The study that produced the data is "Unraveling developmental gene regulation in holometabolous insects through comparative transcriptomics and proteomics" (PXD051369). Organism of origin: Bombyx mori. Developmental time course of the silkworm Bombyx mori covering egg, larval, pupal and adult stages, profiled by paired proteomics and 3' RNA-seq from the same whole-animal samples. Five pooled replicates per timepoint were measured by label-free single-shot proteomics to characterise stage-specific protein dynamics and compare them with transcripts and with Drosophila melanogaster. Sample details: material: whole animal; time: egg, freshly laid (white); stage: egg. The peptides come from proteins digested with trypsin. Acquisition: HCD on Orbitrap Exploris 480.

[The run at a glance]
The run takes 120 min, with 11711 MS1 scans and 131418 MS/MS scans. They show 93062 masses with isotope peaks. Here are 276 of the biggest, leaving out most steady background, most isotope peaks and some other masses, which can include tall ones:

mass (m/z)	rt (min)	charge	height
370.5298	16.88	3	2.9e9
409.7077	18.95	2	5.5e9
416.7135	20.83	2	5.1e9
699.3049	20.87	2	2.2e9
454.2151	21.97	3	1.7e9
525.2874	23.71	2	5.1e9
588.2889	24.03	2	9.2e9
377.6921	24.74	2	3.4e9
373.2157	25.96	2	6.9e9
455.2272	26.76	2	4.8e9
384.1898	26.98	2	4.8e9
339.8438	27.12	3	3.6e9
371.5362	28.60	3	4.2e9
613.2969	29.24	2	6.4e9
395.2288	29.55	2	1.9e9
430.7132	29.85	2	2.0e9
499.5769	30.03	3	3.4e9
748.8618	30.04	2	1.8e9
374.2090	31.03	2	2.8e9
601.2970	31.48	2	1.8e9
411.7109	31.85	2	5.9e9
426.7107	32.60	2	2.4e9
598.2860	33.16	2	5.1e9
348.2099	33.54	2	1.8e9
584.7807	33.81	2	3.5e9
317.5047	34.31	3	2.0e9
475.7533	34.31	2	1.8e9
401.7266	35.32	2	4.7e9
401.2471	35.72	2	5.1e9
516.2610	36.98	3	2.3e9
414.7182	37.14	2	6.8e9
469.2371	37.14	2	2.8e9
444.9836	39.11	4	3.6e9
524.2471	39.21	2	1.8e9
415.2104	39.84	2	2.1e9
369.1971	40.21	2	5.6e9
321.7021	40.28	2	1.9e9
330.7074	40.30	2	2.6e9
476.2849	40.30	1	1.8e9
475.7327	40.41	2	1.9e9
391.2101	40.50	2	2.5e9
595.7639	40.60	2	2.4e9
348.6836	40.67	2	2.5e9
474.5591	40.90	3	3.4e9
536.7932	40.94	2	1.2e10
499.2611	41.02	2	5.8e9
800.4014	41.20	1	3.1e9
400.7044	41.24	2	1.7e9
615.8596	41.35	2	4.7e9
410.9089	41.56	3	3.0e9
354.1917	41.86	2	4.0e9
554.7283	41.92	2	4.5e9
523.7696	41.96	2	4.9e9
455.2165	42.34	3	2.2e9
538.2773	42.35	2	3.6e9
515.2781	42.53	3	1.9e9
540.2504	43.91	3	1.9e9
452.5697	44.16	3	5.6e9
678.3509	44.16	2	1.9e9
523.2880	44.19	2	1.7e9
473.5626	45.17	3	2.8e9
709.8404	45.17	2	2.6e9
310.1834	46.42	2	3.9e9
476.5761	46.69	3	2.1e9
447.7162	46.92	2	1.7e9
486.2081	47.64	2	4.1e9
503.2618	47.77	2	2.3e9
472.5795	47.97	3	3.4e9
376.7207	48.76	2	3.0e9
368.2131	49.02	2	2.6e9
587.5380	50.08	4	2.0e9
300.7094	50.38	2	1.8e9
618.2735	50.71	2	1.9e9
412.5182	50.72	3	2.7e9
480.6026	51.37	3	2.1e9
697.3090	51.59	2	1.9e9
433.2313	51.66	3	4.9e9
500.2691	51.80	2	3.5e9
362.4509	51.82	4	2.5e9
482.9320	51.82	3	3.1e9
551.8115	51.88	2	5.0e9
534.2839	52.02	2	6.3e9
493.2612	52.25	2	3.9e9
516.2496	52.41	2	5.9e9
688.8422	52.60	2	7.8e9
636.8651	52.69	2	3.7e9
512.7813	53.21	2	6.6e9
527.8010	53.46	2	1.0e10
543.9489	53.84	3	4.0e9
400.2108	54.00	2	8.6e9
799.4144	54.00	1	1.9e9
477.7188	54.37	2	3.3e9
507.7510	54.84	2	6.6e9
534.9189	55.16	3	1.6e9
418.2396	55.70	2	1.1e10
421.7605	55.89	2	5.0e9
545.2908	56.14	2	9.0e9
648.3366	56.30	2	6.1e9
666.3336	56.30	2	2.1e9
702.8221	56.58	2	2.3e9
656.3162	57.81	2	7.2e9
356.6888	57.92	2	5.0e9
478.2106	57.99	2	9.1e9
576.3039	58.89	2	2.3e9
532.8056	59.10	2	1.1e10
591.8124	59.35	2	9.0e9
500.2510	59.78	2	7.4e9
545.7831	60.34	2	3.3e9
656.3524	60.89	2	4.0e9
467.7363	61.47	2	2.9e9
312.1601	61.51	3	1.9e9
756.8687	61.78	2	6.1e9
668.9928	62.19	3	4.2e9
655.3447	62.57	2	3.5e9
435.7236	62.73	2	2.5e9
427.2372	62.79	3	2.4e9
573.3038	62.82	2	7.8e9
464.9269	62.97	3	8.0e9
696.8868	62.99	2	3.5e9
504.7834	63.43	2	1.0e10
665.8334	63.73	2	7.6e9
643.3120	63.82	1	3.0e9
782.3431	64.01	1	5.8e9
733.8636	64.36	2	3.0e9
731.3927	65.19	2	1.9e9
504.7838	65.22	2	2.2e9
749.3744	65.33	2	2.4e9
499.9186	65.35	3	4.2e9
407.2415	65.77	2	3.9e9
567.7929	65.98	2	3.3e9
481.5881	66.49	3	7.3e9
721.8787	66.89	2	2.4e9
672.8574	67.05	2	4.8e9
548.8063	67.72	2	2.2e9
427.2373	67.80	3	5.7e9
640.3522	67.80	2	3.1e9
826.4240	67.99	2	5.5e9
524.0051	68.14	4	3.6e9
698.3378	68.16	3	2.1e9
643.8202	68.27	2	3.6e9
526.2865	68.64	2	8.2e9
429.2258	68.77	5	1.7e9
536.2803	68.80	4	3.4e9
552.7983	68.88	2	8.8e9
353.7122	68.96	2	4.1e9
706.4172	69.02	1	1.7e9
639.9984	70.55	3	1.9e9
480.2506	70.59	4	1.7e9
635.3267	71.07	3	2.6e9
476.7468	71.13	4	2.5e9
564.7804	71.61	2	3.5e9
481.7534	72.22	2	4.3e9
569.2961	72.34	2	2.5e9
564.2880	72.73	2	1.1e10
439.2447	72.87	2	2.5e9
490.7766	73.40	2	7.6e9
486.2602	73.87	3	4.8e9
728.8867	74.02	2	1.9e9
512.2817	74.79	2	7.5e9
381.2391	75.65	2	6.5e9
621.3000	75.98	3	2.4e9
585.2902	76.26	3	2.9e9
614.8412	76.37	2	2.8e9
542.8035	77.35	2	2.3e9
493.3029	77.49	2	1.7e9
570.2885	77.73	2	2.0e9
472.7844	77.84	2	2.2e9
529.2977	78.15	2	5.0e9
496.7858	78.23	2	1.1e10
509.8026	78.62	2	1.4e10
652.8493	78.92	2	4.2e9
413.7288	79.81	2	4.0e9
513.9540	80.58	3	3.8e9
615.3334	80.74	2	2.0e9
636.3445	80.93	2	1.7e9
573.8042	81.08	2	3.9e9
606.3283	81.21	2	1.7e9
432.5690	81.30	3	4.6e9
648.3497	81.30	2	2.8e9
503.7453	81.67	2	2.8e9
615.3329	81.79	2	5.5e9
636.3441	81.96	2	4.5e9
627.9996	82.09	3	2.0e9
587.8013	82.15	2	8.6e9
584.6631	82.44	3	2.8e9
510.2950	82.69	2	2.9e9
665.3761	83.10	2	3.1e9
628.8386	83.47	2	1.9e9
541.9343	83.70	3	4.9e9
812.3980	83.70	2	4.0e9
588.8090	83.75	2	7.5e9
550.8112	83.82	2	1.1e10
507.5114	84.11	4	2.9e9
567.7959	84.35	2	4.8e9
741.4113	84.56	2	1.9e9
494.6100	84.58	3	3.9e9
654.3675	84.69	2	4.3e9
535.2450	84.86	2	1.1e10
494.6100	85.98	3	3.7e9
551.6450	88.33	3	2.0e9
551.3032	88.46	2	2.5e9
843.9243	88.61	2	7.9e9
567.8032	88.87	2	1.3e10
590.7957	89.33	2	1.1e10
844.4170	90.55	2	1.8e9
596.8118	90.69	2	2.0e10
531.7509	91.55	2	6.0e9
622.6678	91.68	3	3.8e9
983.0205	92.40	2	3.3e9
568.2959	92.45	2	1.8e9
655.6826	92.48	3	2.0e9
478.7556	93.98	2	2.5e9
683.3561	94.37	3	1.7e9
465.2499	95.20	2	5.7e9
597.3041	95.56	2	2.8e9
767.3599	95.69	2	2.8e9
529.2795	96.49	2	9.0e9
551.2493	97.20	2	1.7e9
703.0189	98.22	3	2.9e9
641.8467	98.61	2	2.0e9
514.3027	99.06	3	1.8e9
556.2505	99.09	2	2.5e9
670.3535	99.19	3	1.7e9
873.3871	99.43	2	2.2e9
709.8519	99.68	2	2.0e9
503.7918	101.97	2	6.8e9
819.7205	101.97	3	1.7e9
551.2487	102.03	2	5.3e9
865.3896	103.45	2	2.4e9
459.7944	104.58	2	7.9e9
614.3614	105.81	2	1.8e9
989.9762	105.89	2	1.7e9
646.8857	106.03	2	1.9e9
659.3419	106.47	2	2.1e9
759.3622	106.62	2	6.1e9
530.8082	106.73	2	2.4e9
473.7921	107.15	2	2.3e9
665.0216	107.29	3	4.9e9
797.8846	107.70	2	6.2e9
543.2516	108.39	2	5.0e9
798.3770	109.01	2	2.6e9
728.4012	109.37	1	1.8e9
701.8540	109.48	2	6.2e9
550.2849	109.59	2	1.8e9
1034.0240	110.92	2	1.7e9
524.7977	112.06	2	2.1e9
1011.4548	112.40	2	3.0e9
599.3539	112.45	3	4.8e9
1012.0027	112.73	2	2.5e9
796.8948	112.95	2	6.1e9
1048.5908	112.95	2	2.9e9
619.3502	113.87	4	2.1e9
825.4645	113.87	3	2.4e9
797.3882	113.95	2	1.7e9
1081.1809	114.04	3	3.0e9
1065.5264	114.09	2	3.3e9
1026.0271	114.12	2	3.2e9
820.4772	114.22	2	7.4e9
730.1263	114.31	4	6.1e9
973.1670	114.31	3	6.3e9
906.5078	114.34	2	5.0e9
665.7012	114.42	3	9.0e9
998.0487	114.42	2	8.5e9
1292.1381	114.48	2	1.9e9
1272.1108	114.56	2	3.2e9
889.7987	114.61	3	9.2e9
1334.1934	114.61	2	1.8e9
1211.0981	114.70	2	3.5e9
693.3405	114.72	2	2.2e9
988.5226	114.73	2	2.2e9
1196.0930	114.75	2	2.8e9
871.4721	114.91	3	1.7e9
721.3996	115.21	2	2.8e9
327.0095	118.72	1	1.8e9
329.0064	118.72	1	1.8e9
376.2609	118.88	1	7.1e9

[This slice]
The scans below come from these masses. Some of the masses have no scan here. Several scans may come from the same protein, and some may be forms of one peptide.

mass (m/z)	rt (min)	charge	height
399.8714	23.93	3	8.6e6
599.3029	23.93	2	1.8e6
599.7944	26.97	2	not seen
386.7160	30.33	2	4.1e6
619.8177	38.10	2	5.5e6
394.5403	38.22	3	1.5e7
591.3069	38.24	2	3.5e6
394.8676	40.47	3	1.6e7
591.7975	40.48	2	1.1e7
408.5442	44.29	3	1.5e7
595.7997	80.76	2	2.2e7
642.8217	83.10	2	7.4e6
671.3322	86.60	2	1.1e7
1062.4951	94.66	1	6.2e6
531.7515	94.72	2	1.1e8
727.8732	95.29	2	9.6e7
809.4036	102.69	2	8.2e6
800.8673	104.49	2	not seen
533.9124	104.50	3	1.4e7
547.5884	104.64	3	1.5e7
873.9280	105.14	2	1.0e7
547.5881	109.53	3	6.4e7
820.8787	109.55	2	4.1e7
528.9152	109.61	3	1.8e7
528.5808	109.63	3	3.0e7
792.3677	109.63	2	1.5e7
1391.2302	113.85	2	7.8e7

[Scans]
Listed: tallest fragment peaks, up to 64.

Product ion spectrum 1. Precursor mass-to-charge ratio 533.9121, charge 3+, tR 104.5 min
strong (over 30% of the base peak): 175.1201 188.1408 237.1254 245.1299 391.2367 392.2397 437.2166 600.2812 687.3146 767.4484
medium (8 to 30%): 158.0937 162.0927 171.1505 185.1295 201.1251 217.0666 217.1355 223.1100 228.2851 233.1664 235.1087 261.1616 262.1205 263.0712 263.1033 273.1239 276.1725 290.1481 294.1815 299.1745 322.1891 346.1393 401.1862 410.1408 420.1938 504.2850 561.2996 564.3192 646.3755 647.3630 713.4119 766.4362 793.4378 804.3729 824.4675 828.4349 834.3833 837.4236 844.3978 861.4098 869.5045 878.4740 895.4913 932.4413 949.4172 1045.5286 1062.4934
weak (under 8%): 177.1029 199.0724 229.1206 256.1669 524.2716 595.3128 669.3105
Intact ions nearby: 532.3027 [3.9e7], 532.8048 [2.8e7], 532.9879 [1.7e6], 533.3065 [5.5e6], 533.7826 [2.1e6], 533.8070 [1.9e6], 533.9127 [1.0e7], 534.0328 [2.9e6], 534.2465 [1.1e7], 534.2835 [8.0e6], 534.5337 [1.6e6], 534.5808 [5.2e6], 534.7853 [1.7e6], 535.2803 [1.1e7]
Proposed sequence: M(ox)DFKIDFSYFDR
Chance of being right: 0.99
Source protein: Vitellogenin (VG, Q27309)
Fragment ions:
y1-17 158.0937
y1 175.1201
b2-64 199.0724
int. ID-28 201.1251
int. ID 229.1206
int. FS 235.1087
b2 263.0712
int. DF 263.1033
y2-17 273.1239
int. FK 276.1725
y2 290.1481
b3-64 346.1393
b3 410.1408
y3-17 420.1938
y3 437.2166
int. DFKI 504.2850
y4 600.2812
y5 687.3146
y6 834.3833
y7 949.4172
y8 1062.4934
Probable second peptide in the scan: TYLEHLAIFLAGNEEREK, 4+, precursor 534.03. Ions: y4 561.2996, b7 828.4349, y7 861.4098, y9 1045.5286

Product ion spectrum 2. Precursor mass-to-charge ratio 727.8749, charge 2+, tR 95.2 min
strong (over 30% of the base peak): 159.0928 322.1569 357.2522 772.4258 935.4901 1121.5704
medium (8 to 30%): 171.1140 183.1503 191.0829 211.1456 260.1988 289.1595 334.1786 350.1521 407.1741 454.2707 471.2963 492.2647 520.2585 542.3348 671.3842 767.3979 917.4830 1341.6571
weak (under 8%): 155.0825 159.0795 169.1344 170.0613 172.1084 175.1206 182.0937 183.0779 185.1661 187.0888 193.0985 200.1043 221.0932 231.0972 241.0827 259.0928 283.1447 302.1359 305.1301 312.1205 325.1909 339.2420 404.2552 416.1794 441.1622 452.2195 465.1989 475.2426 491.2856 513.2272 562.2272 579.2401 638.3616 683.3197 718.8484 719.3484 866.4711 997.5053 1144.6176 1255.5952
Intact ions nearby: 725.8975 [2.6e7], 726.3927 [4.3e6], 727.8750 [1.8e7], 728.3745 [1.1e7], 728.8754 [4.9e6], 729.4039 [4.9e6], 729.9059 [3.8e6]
Proposed sequence: LGYWYTEANPLK
Chance of being right: 0.99
Source protein: Vitellogenin (VG, Q27309)
Fragment ions:
immonium W 159.0928
b2 171.1140
int. PL-28 183.1503
int. GY-28 193.0985
int. PL 211.1456
int. GY 221.0932
int. TE 231.0972
y2 260.1988
int. ANP 283.1447
int. TEA 302.1359
int. YW-28 322.1569
int. NPL 325.1909
b3 334.1786
y3-18 339.2420
int. YW 350.1521
y3 357.2522
int. GYW 407.1741
int. TEAN 416.1794
y4-17 454.2707
int. YTEA 465.1989
y4 471.2963
a4 492.2647
b4 520.2585
y5 542.3348
b5 683.3197
y7 772.4258
y8-18 917.4830
y8 935.4901
y9 1121.5704
y11 1341.6571

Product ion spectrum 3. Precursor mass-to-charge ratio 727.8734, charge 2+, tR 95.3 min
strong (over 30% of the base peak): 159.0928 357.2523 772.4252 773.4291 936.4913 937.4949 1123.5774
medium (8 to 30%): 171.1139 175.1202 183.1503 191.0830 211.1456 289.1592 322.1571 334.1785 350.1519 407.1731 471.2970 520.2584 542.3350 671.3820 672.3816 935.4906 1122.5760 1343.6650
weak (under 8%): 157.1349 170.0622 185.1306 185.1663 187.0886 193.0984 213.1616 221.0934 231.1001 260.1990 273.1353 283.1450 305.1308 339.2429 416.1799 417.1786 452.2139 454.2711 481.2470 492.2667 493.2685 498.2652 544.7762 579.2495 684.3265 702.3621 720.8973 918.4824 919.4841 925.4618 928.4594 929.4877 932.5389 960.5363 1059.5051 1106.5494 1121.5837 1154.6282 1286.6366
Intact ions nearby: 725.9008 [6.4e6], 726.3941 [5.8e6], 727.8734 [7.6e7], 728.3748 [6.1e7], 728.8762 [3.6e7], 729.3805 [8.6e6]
Same precursor as scan 2 and at about the same time. Recurring here: scan 2's b3, b4, y2, y3, y4, y5, y7 and y8.
Proposed sequence: LGYWYTEANPLK
Chance of being right: 0.99
Source protein: Vitellogenin (VG, Q27309)
Fragment ions:
immonium W 159.0928
b2 171.1139
y2 260.1990
int. ANP 283.1450
b3 334.1785
y3-18 339.2429
y3 357.2523
int. GYW 407.1731
int. TEAN 416.1799
y4-17 454.2711
y4 471.2970
a4 492.2667
b4 520.2584
y5 542.3350
y6 671.3820
y7 772.4252
y8 935.4906

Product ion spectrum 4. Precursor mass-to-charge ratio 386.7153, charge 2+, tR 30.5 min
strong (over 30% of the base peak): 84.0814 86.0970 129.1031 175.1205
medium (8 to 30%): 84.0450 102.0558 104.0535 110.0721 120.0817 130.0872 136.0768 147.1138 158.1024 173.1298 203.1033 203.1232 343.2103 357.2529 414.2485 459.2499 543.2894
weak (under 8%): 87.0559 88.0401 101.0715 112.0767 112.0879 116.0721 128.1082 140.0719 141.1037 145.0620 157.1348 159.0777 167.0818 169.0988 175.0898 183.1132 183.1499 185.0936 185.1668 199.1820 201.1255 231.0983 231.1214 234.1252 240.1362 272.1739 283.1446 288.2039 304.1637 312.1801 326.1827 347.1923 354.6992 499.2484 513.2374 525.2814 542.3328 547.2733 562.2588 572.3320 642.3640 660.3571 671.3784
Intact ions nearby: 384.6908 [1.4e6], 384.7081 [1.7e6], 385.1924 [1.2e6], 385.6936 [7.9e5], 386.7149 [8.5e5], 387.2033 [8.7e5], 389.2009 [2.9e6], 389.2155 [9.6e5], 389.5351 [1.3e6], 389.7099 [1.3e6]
Relative to scan 3, the neutral mass is about 682.32 Da lighter. The peaks in common include scan 3's y3, y5 and y6.
Proposed sequence: TEANPLK
Chance of being right: 0.70
Source protein: Vitellogenin (VG, Q27309), if the peptide is right
Fragment ions:
immonium E-18 84.0450
immonium K-17 84.0814
immonium L/I 86.0970
immonium N 87.0559
immonium E 102.0558
y1-18 129.1031
y1-17 130.0872
y1 147.1138
a2 203.1033
b2 231.0983
int. ANP 283.1446
y3 357.2529
b5 513.2374
y5 542.3328
y6 671.3784

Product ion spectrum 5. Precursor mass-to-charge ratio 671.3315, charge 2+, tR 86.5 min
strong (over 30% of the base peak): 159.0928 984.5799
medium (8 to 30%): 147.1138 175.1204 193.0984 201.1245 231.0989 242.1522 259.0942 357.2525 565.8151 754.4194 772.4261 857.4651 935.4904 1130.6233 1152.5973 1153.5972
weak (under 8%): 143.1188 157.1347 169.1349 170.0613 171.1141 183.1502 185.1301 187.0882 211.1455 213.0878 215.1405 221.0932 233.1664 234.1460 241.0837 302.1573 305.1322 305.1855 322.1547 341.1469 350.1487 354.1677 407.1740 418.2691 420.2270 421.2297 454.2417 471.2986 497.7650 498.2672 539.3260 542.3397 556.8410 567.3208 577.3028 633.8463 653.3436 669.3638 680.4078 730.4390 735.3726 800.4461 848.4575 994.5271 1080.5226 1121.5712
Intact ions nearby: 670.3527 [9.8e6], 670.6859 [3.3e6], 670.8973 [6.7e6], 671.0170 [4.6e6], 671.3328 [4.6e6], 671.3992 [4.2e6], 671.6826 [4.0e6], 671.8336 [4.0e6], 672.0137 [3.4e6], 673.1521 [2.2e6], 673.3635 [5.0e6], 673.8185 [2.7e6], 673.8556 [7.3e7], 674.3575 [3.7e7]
Compared with scan 3, the neutral mass is about 113.08 Da lighter. The peaks in common include that scan's y3, y4, y7 and y8. Moved by the same mass: that scan's b3 to 221.0932 (b2 here), b4 to 407.1740 (b3 here), y2 to 147.1138 (y1 here).
Proposed sequence: GYWYTEANPLK
Chance of being right: 0.99
Source protein: Vitellogenin (VG, Q27309)
Fragment ions:
y1 147.1138
immonium W 159.0928
a2 193.0984
b2 221.0932
y3 357.2525
b3 407.1740
y4 471.2986
y7-18 754.4194
y7 772.4261
y8 935.4904
y9 1121.5712

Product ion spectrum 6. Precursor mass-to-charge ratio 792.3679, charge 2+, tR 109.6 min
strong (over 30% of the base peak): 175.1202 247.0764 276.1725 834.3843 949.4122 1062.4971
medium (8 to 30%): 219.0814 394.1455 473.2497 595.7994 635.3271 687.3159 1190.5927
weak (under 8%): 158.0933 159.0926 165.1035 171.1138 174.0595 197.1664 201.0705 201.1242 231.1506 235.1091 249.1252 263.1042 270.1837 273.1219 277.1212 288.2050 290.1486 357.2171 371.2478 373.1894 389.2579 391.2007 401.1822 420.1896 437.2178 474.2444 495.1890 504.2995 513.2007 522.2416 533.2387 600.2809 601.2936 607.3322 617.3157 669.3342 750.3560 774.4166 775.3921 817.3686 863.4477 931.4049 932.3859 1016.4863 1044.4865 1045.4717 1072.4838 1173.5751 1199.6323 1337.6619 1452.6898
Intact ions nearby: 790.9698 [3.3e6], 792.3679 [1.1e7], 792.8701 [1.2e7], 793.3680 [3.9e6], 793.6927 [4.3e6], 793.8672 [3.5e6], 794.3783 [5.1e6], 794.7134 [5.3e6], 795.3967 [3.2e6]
Compared with scan 1, this peptide measures about 15.99 Da lighter. The peaks in common include scan 1's y1, y2, y3, y4, y5, y6, y7 and y8. Moved by the same mass: scan 1's b2 to 247.0764, b3 to 394.1455.
Proposed sequence: MDFKIDFSYFDR
Chance of being right: 0.99
Source protein: Vitellogenin (VG, Q27309)
Fragment ions:
y1-17 158.0933
y1 175.1202
a2 219.0814
int. FS 235.1091
b2 247.0764
int. DF 263.1042
y2-17 273.1219
int. FK 276.1725
y2 290.1486
int. KID 357.2171
int. FKI 389.2579
int. DFK 391.2007
b3 394.1455
y3-17 420.1896
y3 437.2178
int. DFSY 513.2007
b4 522.2416
y9^2 595.7994
y4 600.2809
a5 607.3322
b5-18 617.3157
b5 635.3271
y10^2 669.3342
y5 687.3159
b6 750.3560
y6 834.3843
y7-18 931.4049
y7-17 932.3859
y7 949.4122
y8-18 1044.4865
y8-17 1045.4717
y8 1062.4971
y9-17 1173.5751
y9 1190.5927
y10 1337.6619
y11 1452.6898

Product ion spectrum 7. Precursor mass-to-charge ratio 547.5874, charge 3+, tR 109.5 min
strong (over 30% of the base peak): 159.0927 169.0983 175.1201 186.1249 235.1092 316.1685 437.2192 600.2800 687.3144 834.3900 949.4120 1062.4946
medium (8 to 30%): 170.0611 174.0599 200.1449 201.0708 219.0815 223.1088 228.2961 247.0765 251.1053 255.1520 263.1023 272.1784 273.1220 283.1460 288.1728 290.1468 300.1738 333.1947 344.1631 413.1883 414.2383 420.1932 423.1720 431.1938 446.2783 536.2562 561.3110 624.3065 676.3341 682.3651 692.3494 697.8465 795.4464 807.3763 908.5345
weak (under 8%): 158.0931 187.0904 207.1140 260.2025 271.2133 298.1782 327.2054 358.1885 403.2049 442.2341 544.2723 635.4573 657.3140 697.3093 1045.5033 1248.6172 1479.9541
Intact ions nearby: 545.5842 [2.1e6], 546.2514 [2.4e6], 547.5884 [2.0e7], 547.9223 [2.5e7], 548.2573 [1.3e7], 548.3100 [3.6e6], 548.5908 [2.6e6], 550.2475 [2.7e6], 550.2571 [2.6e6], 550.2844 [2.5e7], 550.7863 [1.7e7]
Relative to scan 6, this peptide measures about 57.02 Da heavier. The peaks in common include that scan's y1, y2, y3, y4, y5, y6, y7 and y8. Shifted by that mass, divided by the ion's charge: scan 6's b5 to 692.3494, b6 to 807.3763, y9^2 to 624.3065, y10^2 to 697.8465.
Proposed sequence: MDFK(cam)IDFSYFDR
Chance of being right: 0.90
Source protein: Vitellogenin (VG, Q27309)
Fragment ions:
y1-17 158.0931
y1 175.1201
int. FS-28 207.1140
a2 219.0815
int. SY-28 223.1088
int. FS 235.1092
b2 247.0765
int. SY 251.1053
int. DF 263.1023
y2-17 273.1220
y2 290.1468
int. FK(cam) 333.1947
y5^2 344.1631
int. K(cam)ID 414.2383
y3-17 420.1932
y3 437.2192
int. FK(cam)I 446.2783
int. DFK(cam)I 561.3110
y4 600.2800
y9^2 624.3065
y5 687.3144
b5 692.3494
y10^2 697.8465
b6 807.3763
y6 834.3900
y7 949.4120
y8 1062.4946

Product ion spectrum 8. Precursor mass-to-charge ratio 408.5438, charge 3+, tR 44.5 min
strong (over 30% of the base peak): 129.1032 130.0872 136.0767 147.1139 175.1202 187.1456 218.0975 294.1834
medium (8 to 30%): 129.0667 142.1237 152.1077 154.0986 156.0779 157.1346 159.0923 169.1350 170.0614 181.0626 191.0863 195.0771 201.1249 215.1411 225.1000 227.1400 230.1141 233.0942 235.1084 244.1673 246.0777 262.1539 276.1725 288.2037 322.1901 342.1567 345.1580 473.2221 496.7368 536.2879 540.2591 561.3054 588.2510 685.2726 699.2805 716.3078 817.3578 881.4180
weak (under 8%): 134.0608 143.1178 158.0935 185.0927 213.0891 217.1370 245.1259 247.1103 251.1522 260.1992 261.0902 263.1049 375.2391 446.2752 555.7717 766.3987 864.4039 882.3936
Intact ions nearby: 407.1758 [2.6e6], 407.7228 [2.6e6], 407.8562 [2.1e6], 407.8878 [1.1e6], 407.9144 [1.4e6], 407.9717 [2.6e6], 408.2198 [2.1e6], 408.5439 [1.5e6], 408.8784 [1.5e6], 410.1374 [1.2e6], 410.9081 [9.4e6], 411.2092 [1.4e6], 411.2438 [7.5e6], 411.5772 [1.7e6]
Proposed sequence: LTQNGK(ac)MDFK
Chance of being right: 0.85
Source protein: Vitellogenin (VG, Q27309)
Fragment ions:
y1-18 129.1032
y1-17 130.0872
immonium K(ac) 143.1178
y1 147.1139
a2 187.1456
b2 215.1411
y2-18 276.1725
y2 294.1834
int. NGK(ac)M 473.2221
y8-17^2 496.7368
y9^2 555.7717
y7-17 864.4039
y7 881.4180

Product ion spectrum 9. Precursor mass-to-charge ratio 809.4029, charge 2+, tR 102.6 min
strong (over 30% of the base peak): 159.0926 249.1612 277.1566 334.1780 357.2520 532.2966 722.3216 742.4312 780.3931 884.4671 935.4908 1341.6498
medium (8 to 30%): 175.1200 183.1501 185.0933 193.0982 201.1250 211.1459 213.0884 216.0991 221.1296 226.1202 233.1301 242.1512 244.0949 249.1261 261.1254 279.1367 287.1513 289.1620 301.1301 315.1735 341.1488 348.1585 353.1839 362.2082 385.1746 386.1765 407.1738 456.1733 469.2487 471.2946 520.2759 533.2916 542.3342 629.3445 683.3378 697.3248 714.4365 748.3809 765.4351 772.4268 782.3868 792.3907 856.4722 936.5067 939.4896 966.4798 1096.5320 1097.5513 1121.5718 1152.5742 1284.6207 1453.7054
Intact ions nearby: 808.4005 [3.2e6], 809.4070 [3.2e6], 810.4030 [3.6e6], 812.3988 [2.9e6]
Compared with scan 2, the neutral mass is about 163.06 Da heavier. Recurring here: that scan's y3, y4, y5, y7, y8, y9 and y11. Shifted by that mass: that scan's b2 to 334.1780 (b3 here).
Proposed sequence: YLGYWYTEANPLK
Chance of being right: 0.99
Source protein: Vitellogenin (VG, Q27309)
Fragment ions:
immonium W 159.0926
a2 249.1612
b2 277.1566
b3 334.1780
y3 357.2520
int. GYW 407.1738
y4 471.2946
y5 542.3342
y7 772.4268
y8 935.4908
y9 1121.5718
y11 1341.6498

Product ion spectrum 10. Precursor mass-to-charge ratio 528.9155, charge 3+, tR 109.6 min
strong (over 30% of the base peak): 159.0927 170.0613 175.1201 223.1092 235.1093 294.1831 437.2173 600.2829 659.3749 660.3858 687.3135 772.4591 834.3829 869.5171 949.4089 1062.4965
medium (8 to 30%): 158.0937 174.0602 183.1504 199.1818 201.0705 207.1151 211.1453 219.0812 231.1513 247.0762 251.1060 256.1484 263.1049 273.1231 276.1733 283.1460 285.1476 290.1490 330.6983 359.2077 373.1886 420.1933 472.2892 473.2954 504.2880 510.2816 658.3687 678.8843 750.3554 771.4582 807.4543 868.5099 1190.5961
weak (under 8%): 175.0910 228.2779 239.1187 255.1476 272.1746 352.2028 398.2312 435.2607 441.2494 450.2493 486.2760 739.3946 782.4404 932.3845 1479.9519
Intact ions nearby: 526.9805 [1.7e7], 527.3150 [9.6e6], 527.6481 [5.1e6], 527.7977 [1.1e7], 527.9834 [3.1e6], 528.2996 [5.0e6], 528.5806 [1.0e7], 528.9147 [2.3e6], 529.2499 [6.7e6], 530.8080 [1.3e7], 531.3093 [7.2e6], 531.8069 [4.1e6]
Proposed sequence: MDFKIDFSYFDR at M+1
Chance of being right: 0.99
Source protein: Vitellogenin (VG, Q27309)
Fragment ions:
y1-17 158.0937
y1 175.1201
a2 219.0812
b2 247.0762
y2-17 273.1231
y2 290.1490
y3-17 420.1933
y3 437.2173
int. DFKI 504.2880
y4 600.2829
y5 687.3135
b6 750.3554
y6 834.3829
y7-17 932.3845
y7 949.4089
y8 1062.4965
y9 1190.5961

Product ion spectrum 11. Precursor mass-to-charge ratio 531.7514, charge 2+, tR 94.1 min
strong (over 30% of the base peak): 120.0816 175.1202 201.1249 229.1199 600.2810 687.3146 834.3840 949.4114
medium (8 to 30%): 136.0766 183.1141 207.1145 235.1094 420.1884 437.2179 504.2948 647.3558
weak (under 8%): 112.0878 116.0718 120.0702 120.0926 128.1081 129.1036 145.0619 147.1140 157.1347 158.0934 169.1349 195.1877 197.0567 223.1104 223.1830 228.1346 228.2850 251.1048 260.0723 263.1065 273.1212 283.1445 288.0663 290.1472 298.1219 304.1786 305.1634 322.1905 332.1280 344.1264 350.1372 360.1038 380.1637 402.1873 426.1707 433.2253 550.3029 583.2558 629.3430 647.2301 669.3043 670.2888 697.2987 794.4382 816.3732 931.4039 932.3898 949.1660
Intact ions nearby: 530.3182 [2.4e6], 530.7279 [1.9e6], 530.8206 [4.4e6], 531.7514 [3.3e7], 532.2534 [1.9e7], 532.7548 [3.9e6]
Compared with scan 6, the neutral mass is about 521.23 Da lighter. Recurring here: that scan's y1, y2, y3, y4, y5, y6 and y7. Shifted by that mass: that scan's b6 to 229.1199 (b2 here).
Proposed sequence: IDFSYFDR
Chance of being right: 0.99
Source protein: Vitellogenin (VG, Q27309)
Fragment ions:
immonium R-17 112.0878
immonium F 120.0816
immonium Y 136.0766
y1-17 158.0934
y1 175.1202
a2 201.1249
int. FS-28 207.1145
int. SY-28 223.1104
b2 229.1199
int. FS 235.1094
int. SY 251.1048
int. DF 263.1065
y2-17 273.1212
y2 290.1472
int. DFS-18 332.1280
int. DFS 350.1372
y3-17 420.1884
int. YFD 426.1707
y3 437.2179
y4-17 583.2558
y4 600.2810
y5-18 669.3043
y5-17 670.2888
y5 687.3146
y6-18 816.3732
y6 834.3840
y7-18 931.4039
y7-17 932.3898
y7 949.4114

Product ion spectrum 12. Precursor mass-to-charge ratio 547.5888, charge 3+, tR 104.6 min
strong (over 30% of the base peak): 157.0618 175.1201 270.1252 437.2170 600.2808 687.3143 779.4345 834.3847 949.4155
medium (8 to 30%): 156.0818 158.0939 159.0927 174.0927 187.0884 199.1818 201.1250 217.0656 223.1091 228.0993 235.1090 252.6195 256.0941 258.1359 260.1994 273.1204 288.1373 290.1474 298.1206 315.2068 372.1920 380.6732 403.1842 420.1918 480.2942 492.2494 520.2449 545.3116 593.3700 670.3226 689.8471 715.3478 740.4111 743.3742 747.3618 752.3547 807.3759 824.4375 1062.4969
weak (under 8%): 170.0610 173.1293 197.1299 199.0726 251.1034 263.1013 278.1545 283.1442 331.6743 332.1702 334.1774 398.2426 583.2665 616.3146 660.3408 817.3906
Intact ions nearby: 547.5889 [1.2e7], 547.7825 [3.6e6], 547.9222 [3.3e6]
Proposed sequence: MDFK(cam)IDFSYFDR
Chance of being right: 0.35
Other contenders: (cam)-MDFKIDFSYFDR 0.30; MD(cam)FKIDFSYFDR 0.05
The site of the modification is ambiguous.
Source protein: Vitellogenin (VG, Q27309), if the peptide is right
Fragment ions, taking the likeliest candidate:
y1-17 158.0939
y1 175.1201
y2-17 273.1204
y2 290.1474
y3-17 420.1918
y3 437.2170
y4 600.2808
y5 687.3143
b6 807.3759
y6 834.3847
y7 949.4155
y8 1062.4969

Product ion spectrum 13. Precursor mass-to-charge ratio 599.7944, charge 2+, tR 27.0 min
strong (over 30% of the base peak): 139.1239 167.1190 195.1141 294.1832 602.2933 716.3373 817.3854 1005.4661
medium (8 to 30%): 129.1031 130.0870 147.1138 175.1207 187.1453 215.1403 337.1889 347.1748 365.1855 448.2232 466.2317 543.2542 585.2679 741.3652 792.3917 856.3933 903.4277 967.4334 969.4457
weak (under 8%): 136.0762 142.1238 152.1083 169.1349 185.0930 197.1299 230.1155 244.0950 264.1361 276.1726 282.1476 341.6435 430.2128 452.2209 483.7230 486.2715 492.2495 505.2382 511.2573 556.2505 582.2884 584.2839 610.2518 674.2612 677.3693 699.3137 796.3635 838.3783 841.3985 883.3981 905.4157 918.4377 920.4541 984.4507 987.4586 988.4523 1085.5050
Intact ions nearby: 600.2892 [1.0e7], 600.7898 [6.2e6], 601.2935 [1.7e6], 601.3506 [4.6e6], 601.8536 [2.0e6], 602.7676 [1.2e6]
Compared with scan 8, the neutral mass is about 25.04 Da lighter. Shared peaks include that scan's b2, y1 and y2. Moved by the same mass, divided by the ion's charge: that scan's y7 to 856.3933, y9^2 to 543.2542.
Proposed sequence: LTQN(deam)GKM(ox)DFK
Chance of being right: 0.99
Source protein: Vitellogenin (VG, Q27309)
Fragment ions:
y1-18 129.1031
y1-17 130.0870
y1 147.1138
a2 187.1453
b2-18 197.1299
b2 215.1403
y2-18 276.1726
y2 294.1832
y8-18^2 483.7230
y4-64 492.2495
y9-64^2 511.2573
y9^2 543.2542
y4 556.2505
y6-64 677.3693
y6 741.3652
y7-64 792.3917
y7-18 838.3783
y7 856.3933
b8 905.4157
y8-64 920.4541
y8-17 967.4334
y8 984.4507
y9 1085.5050

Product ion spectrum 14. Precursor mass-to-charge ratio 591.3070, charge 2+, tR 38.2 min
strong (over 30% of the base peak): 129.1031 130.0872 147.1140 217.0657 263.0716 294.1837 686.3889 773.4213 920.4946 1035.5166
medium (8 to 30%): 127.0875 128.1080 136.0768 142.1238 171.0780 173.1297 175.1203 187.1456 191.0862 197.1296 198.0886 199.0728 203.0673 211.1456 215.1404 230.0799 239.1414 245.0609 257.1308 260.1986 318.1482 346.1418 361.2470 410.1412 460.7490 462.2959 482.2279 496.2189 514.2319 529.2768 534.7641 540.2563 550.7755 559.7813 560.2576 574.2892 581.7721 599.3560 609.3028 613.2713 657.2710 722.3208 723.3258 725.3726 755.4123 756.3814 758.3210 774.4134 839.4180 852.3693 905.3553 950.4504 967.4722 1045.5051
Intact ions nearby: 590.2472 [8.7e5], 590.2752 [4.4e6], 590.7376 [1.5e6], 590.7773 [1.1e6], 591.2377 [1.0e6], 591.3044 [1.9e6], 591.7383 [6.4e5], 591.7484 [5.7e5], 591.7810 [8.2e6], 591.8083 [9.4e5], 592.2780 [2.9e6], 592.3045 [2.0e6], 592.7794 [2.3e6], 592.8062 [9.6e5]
Compared with scan 8, the neutral mass is about 42.01 Da lighter. The peaks in common include scan 8's b2, y1 and y2. Moved by the same mass, divided by the ion's charge: scan 8's y7 to 839.4180, y9^2 to 534.7641.
Proposed sequence: LTQNGKMDFK
Chance of being right: 0.99
Source protein: Vitellogenin (VG, Q27309)
Fragment ions:
y1-18 129.1031
y1-17 130.0872
y1 147.1140
a2 187.1456
b2-18 197.1296
b2 215.1404
y2 294.1837
y9^2 534.7641
y4 540.2563
y6 725.3726
b7-17 756.3814
y7 839.4180
y8-17 950.4504
y8 967.4722
Probable second peptide in the scan: M(ox)DFSSHTTLK, 2+, precursor 591.78. Ions: y2 260.1986, b2 263.0716, y3 361.2470, b3 410.1412, y4 462.2959, y5 599.3560, y6 686.3889, y7 773.4213, y8 920.4946, y9 1035.5166

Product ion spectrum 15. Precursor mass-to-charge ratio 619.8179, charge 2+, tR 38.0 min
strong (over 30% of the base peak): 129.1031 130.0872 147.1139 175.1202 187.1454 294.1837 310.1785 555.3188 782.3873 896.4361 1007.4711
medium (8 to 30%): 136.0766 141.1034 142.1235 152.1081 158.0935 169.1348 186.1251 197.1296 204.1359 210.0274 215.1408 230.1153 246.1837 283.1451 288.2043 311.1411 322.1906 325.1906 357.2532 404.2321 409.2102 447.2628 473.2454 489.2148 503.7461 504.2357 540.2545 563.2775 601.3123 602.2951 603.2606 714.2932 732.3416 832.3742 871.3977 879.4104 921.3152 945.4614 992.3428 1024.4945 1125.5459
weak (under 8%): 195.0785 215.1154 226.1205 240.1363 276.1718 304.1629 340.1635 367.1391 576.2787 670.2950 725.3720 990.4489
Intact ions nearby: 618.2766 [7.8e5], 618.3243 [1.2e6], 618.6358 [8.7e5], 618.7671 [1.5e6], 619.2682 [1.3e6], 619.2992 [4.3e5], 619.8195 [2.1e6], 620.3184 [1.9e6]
Relative to scan 14, the neutral mass is about 57.02 Da heavier. The peaks in common include that scan's b2, y1, y2 and y4. Shifted by that mass, divided by the ion's charge: scan 14's y6 to 782.3873, y7 to 896.4361, y8 to 1024.4945, y9^2 to 563.2775.
Proposed sequence: LTQNGK(cam)MDFK
Chance of being right: 0.75
Source protein: Vitellogenin (VG, Q27309), if the peptide is right
Fragment ions:
y1-18 129.1031
y1-17 130.0872
y1 147.1139
a2 187.1454
b2-18 197.1296
b2 215.1408
int. TQ 230.1153
y2-18 276.1718
y2 294.1837
b3-18 325.1906
y3 409.2102
int. GK(cam)MD 489.2148
y8-18^2 503.7461
y8-17^2 504.2357
y4 540.2545
y9^2 563.2775
y5 725.3720
y6 782.3873
y7-17 879.4104
y7 896.4361
b8 945.4614
y8-17 1007.4711
y8 1024.4945
y9 1125.5459

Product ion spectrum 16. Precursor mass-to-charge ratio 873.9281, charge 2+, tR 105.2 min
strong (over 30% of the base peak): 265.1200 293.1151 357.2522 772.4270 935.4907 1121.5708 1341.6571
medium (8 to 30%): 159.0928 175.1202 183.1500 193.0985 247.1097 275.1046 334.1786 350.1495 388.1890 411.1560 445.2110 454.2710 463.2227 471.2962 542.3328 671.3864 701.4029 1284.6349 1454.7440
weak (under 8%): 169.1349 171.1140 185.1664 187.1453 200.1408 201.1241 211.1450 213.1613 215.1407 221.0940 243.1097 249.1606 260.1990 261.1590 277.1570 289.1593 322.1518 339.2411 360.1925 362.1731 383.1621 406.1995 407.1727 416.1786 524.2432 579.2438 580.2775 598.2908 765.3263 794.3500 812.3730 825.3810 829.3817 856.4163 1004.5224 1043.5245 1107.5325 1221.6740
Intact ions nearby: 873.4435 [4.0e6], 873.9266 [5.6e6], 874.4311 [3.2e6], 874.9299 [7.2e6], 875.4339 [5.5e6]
Against scan 9, the neutral mass is about 129.05 Da heavier. Shared peaks include that scan's y3, y4, y5, y7, y8, y9 and y11. Shifted by that mass: scan 9's b2 to 406.1995 (b3 here), b3 to 463.2227 (b4 here).
Proposed sequence: EYLGYWYTEANPLK
Chance of being right: 0.99
Source protein: Vitellogenin (VG, Q27309)
Fragment ions:
immonium W 159.0928
int. LG 171.1140
int. PL-28 183.1500
int. GY-28 193.0985
int. PL 211.1450
int. GY 221.0940
int. YL-28 249.1606
y2 260.1990
a2 265.1200
b2-18 275.1046
int. YL 277.1570
b2 293.1151
int. YLG 334.1786
y3-18 339.2411
int. YW 350.1495
y3 357.2522
b3-18 388.1890
b3 406.1995
int. GYW 407.1727
int. TEAN 416.1786
b4-18 445.2110
y4-17 454.2710
b4 463.2227
y4 471.2962
y5 542.3328
y7 772.4270
b6-18 794.3500
b6 812.3730
y8 935.4907
y9 1121.5708
y10 1284.6349
y11 1341.6571
y12 1454.7440

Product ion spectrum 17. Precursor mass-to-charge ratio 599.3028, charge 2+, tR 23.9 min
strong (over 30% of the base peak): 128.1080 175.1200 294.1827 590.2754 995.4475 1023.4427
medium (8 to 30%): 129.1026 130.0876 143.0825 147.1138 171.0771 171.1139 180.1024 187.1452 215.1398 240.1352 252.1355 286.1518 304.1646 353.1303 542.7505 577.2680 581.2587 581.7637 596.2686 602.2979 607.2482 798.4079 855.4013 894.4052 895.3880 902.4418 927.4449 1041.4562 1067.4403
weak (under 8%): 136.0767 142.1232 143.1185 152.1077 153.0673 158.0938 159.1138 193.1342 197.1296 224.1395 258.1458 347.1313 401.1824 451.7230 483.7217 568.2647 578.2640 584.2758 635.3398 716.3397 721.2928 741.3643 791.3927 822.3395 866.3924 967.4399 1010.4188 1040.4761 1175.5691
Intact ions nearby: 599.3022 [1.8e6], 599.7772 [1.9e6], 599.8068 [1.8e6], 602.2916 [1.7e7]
Against scan 13, this peptide measures about 0.98 Da lighter. The peaks in common include scan 13's b2, y1, y2 and y6. Moved by the same mass: scan 13's y7 to 855.4013.
Proposed sequence: LTQNGKM(ox)DFK
Chance of being right: 0.99
Source protein: Vitellogenin (VG, Q27309)
Fragment ions:
y1-18 129.1026
y1-17 130.0876
y1 147.1138
a2 187.1452
b2-18 197.1296
b2 215.1398
y2 294.1827
y8-17^2 483.7217
y6 741.3643
y7 855.4013

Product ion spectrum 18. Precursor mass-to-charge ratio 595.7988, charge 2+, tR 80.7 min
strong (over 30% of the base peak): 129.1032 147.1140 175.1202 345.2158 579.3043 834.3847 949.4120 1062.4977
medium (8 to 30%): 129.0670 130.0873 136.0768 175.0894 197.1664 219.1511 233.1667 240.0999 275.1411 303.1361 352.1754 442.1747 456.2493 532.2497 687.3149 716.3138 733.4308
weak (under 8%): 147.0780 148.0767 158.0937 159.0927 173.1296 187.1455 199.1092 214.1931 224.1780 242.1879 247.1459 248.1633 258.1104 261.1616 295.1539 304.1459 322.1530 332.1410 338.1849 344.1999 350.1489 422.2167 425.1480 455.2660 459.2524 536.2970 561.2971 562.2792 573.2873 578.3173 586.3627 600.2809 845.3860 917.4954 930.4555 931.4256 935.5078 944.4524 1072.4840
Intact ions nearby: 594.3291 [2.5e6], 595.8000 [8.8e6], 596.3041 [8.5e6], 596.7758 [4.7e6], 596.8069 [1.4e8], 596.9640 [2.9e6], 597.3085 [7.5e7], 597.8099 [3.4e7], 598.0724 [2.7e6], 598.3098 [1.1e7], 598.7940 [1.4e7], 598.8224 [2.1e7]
Against scan 11, the neutral mass is about 128.09 Da heavier. The peaks in common include scan 11's y1, y4, y5, y6 and y7.
Proposed sequence: KIDFSYFDR
Chance of being right: 0.99
Source protein: Vitellogenin (VG, Q27309)
Fragment ions:
immonium Y 136.0768
y1-17 158.0937
y1 175.1202
a2 214.1931
b2-18 224.1780
b2 242.1879
y4 600.2809
y5 687.3149
y6 834.3847
y7 949.4120
y8 1062.4977

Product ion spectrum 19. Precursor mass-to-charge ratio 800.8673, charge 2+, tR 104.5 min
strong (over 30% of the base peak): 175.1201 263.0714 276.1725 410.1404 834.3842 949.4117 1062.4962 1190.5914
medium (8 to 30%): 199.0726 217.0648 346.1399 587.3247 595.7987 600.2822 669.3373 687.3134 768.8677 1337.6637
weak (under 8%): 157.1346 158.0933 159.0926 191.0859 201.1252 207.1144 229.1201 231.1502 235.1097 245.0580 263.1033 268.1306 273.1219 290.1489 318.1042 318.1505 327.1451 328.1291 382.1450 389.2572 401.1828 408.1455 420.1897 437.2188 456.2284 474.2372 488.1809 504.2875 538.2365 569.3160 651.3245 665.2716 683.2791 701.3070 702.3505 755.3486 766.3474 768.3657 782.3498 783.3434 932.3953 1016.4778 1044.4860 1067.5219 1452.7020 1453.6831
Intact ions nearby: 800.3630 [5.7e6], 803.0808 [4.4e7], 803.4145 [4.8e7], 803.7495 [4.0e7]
Proposed sequence: M(ox)DFKIDFSYFDR at M+1
Chance of being right: 0.99
Source protein: Vitellogenin (VG, Q27309)
Fragment ions:
y1-17 158.0933
y1 175.1201
b2-64 199.0726
int. ID-28 201.1252
int. FS-28 207.1144
int. ID 229.1201
int. FS 235.1097
b2-18 245.0580
b2 263.0714
int. DF 263.1033
y2-17 273.1219
int. FK 276.1725
y2 290.1489
b3-64 346.1399
a3 382.1450
int. FKI 389.2572
b3 410.1404
y3-17 420.1897
y3 437.2188
b4-64 474.2372
int. DFKI 504.2875
b4 538.2365
b5-64 587.3247
y9^2 595.7987
y4 600.2822
b5 651.3245
y10^2 669.3373
y5 687.3134
b6-64 702.3505
b6 766.3474
parent-64^2 768.3657
parent-64^2 M+1 768.8677
y6 834.3842
y7 949.4117
y8-18 1044.4860
y8 1062.4962
y9 1190.5914
y10 1337.6637
y11 1452.7020

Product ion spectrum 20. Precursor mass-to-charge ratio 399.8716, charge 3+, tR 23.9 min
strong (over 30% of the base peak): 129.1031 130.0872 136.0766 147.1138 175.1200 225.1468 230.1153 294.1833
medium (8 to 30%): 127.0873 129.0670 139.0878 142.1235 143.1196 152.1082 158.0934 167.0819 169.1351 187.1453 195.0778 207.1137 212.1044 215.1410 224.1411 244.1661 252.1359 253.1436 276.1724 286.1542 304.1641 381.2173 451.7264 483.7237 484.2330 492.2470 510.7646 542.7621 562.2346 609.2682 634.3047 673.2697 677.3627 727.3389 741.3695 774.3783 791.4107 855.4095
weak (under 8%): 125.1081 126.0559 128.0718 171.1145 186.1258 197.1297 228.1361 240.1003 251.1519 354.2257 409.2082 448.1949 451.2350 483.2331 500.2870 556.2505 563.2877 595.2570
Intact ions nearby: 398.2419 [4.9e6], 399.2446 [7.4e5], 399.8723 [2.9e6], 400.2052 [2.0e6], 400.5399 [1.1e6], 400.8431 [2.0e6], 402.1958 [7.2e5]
The same neutral mass as scan 17, at another charge and at about the same time. The peaks in common include that scan's b2, y1, y2, y6 and y7.
Proposed sequence: LTQNGKM(ox)DFK
Chance of being right: 0.99
Source protein: Vitellogenin (VG, Q27309)
Fragment ions:
y1-18 129.1031
y1-17 130.0872
y1 147.1138
a2 187.1453
b2-18 197.1297
b2 215.1410
y2-18 276.1724
y2 294.1833
y3 409.2082
y8-18^2 483.2331
y8-17^2 483.7237
y4-64 492.2470
y9-64^2 510.7646
y9^2 542.7621
y4 556.2505
y6-64 677.3627
y6 741.3695
y7-64 791.4107
y7 855.4095

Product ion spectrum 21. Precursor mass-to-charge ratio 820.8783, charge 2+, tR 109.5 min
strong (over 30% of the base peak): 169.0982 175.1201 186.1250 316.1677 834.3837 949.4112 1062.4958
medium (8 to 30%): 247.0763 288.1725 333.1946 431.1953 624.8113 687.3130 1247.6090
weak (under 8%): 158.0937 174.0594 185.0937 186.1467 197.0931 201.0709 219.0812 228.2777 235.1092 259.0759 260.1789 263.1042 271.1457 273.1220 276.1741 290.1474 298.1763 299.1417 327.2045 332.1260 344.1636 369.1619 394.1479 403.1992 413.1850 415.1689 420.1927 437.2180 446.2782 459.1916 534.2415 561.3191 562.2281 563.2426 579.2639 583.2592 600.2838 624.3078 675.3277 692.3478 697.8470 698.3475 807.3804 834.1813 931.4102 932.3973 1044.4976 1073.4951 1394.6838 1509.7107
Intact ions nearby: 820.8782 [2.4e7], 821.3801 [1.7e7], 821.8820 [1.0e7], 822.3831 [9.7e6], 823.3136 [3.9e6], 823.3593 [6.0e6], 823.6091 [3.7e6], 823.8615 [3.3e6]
The same neutral mass as scan 7, at another charge and at about the same time. Recurring here: scan 7's y3, y4, y5, y6, y7, y8, y9^2 and y10^2.
Proposed sequence: MDFK(cam)IDFSYFDR
Chance of being right: 0.90
Source protein: Vitellogenin (VG, Q27309)
Fragment ions:
y1-17 158.0937
y1 175.1201
a2 219.0812
int. FS 235.1092
b2 247.0763
int. DF 263.1042
y2-17 273.1220
y2 290.1474
int. FK(cam) 333.1946
b3 394.1479
y3-17 420.1927
y3 437.2180
int. FK(cam)I 446.2782
b4 579.2639
y4-17 583.2592
y4 600.2838
y9^2 624.3078
b5-17 675.3277
y5 687.3130
b5 692.3478
y10^2 697.8470
y10^2 M+1 698.3475
b6 807.3804
y6 834.3837
y7 949.4112
y8 1062.4958
y9 1247.6090
y10 1394.6838
y11 1509.7107

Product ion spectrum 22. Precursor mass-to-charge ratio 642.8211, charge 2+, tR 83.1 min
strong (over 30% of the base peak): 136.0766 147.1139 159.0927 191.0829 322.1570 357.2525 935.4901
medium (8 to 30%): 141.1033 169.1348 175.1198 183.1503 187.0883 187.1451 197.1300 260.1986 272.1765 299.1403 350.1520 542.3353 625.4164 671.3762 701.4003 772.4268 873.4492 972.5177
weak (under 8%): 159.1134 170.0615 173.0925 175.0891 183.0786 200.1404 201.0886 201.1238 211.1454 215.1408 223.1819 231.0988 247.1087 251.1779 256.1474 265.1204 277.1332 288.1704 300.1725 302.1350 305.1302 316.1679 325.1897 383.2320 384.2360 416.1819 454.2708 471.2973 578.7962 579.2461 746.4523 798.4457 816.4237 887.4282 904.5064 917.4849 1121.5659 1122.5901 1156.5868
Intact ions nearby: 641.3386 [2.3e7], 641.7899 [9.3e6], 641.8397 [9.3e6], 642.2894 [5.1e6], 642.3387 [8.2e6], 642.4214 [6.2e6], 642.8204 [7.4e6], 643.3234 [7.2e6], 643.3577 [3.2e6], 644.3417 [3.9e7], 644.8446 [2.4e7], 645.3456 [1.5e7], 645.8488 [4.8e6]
Compared with scan 5, the neutral mass is about 57.02 Da lighter. Shared peaks include that scan's y1, y3, y4, y7, y8 and y9. Shifted by that mass: scan 5's b3 to 350.1520 (b2 here).
Proposed sequence: YWYTEANPLK
Chance of being right: 0.99
Source protein: Vitellogenin (VG, Q27309)
Fragment ions:
immonium Y 136.0766
y1 147.1139
immonium W 159.0927
int. EA-28 173.0925
int. EA-18 183.0786
int. PL-28 183.1503
int. EA 201.0886
int. PL 211.1454
int. TE 231.0988
int. YT-18 247.1087
y2 260.1986
int. YT 265.1204
int. TEA 302.1350
a2 322.1570
int. NPL 325.1897
b2 350.1520
y3 357.2525
int. TEAN 416.1819
y4-17 454.2708
y4 471.2973
y5 542.3353
y6 671.3762
y7 772.4268
y8-18 917.4849
y8 935.4901
y9 1121.5659

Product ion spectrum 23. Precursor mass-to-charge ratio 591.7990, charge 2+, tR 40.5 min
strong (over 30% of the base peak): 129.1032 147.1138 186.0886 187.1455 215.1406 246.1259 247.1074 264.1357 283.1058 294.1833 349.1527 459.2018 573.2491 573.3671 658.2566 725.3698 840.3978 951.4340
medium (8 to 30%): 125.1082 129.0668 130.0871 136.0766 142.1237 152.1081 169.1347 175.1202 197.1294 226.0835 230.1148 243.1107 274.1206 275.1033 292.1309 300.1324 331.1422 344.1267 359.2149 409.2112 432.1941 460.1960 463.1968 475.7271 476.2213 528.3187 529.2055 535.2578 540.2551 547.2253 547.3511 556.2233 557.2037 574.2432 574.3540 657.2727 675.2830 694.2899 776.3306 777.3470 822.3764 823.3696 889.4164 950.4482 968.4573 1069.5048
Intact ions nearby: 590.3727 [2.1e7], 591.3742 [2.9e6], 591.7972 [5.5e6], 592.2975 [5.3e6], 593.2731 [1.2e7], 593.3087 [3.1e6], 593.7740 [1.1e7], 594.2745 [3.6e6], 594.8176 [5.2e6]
Relative to scan 14, this peptide measures about 0.98 Da heavier. Recurring here: scan 14's b2, y1, y2, y4 and y6. Moved by the same mass, divided by the ion's charge: scan 14's y7 to 840.3978, y8 to 968.4573, y9^2 to 535.2578.
Proposed sequence: LTQN(deam)GKMDFK
Chance of being right: 0.99
Source protein: Vitellogenin (VG, Q27309)
Fragment ions:
y1-18 129.1032
y1-17 130.0871
y1 147.1138
a2 187.1455
b2-18 197.1294
b2 215.1406
int. TQ 230.1148
y2 294.1833
y3 409.2112
int. N(deam)GKM 432.1941
y8-18^2 475.7271
y8-17^2 476.2213
y9^2 535.2578
y4 540.2551
y6 725.3698
y7-17 823.3696
y7 840.3978
b8 889.4164
y8-18 950.4482
y8-17 951.4340
y8 968.4573
y9 1069.5048

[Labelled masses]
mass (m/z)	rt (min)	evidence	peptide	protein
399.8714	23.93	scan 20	LTQNGKM(ox)DFK	VG
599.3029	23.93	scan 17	LTQNGKM(ox)DFK	VG
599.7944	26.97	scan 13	LTQN(deam)GKM(ox)DFK	VG
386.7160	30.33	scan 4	TEANPLK (uncertain)	VG, if the peptide is right
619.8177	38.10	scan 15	LTQNGK(cam)MDFK (uncertain)	VG, if the peptide is right
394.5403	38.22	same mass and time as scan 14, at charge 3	LTQNGKMDFK	VG
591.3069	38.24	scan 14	LTQNGKMDFK	VG
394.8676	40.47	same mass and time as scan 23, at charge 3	LTQN(deam)GKMDFK	VG
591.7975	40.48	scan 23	LTQN(deam)GKMDFK	VG
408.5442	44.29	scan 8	LTQNGK(ac)MDFK	VG
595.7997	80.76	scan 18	KIDFSYFDR	VG
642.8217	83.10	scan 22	YWYTEANPLK	VG
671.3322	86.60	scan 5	GYWYTEANPLK	VG
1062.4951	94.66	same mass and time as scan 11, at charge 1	IDFSYFDR	VG
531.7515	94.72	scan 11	IDFSYFDR	VG
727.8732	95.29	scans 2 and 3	LGYWYTEANPLK	VG
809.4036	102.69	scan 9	YLGYWYTEANPLK	VG
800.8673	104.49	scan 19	M(ox)DFKIDFSYFDR at M+1	VG
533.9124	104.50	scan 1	M(ox)DFKIDFSYFDR	VG
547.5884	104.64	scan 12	MDFK(cam)IDFSYFDR (only a guess)	VG, if the peptide is right
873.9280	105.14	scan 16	EYLGYWYTEANPLK	VG
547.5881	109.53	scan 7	MDFK(cam)IDFSYFDR	VG
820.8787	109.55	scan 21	MDFK(cam)IDFSYFDR	VG
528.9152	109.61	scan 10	MDFKIDFSYFDR at M+1	VG
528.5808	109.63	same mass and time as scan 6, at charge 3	MDFKIDFSYFDR	VG
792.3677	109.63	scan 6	MDFKIDFSYFDR	VG
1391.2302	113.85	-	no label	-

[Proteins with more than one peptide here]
- Scans 1, 2, 3, 5, 6, 7, 8, 9, 10, 11, 13, 14, 16, 17, 18, 19, 20, 21, 22 and 23: 9 peptides of Vitellogenin (VG, Q27309). These scans cover residues 1367-1398 of its 1782 residues. Scans 4, 12 and 15 may belong here too.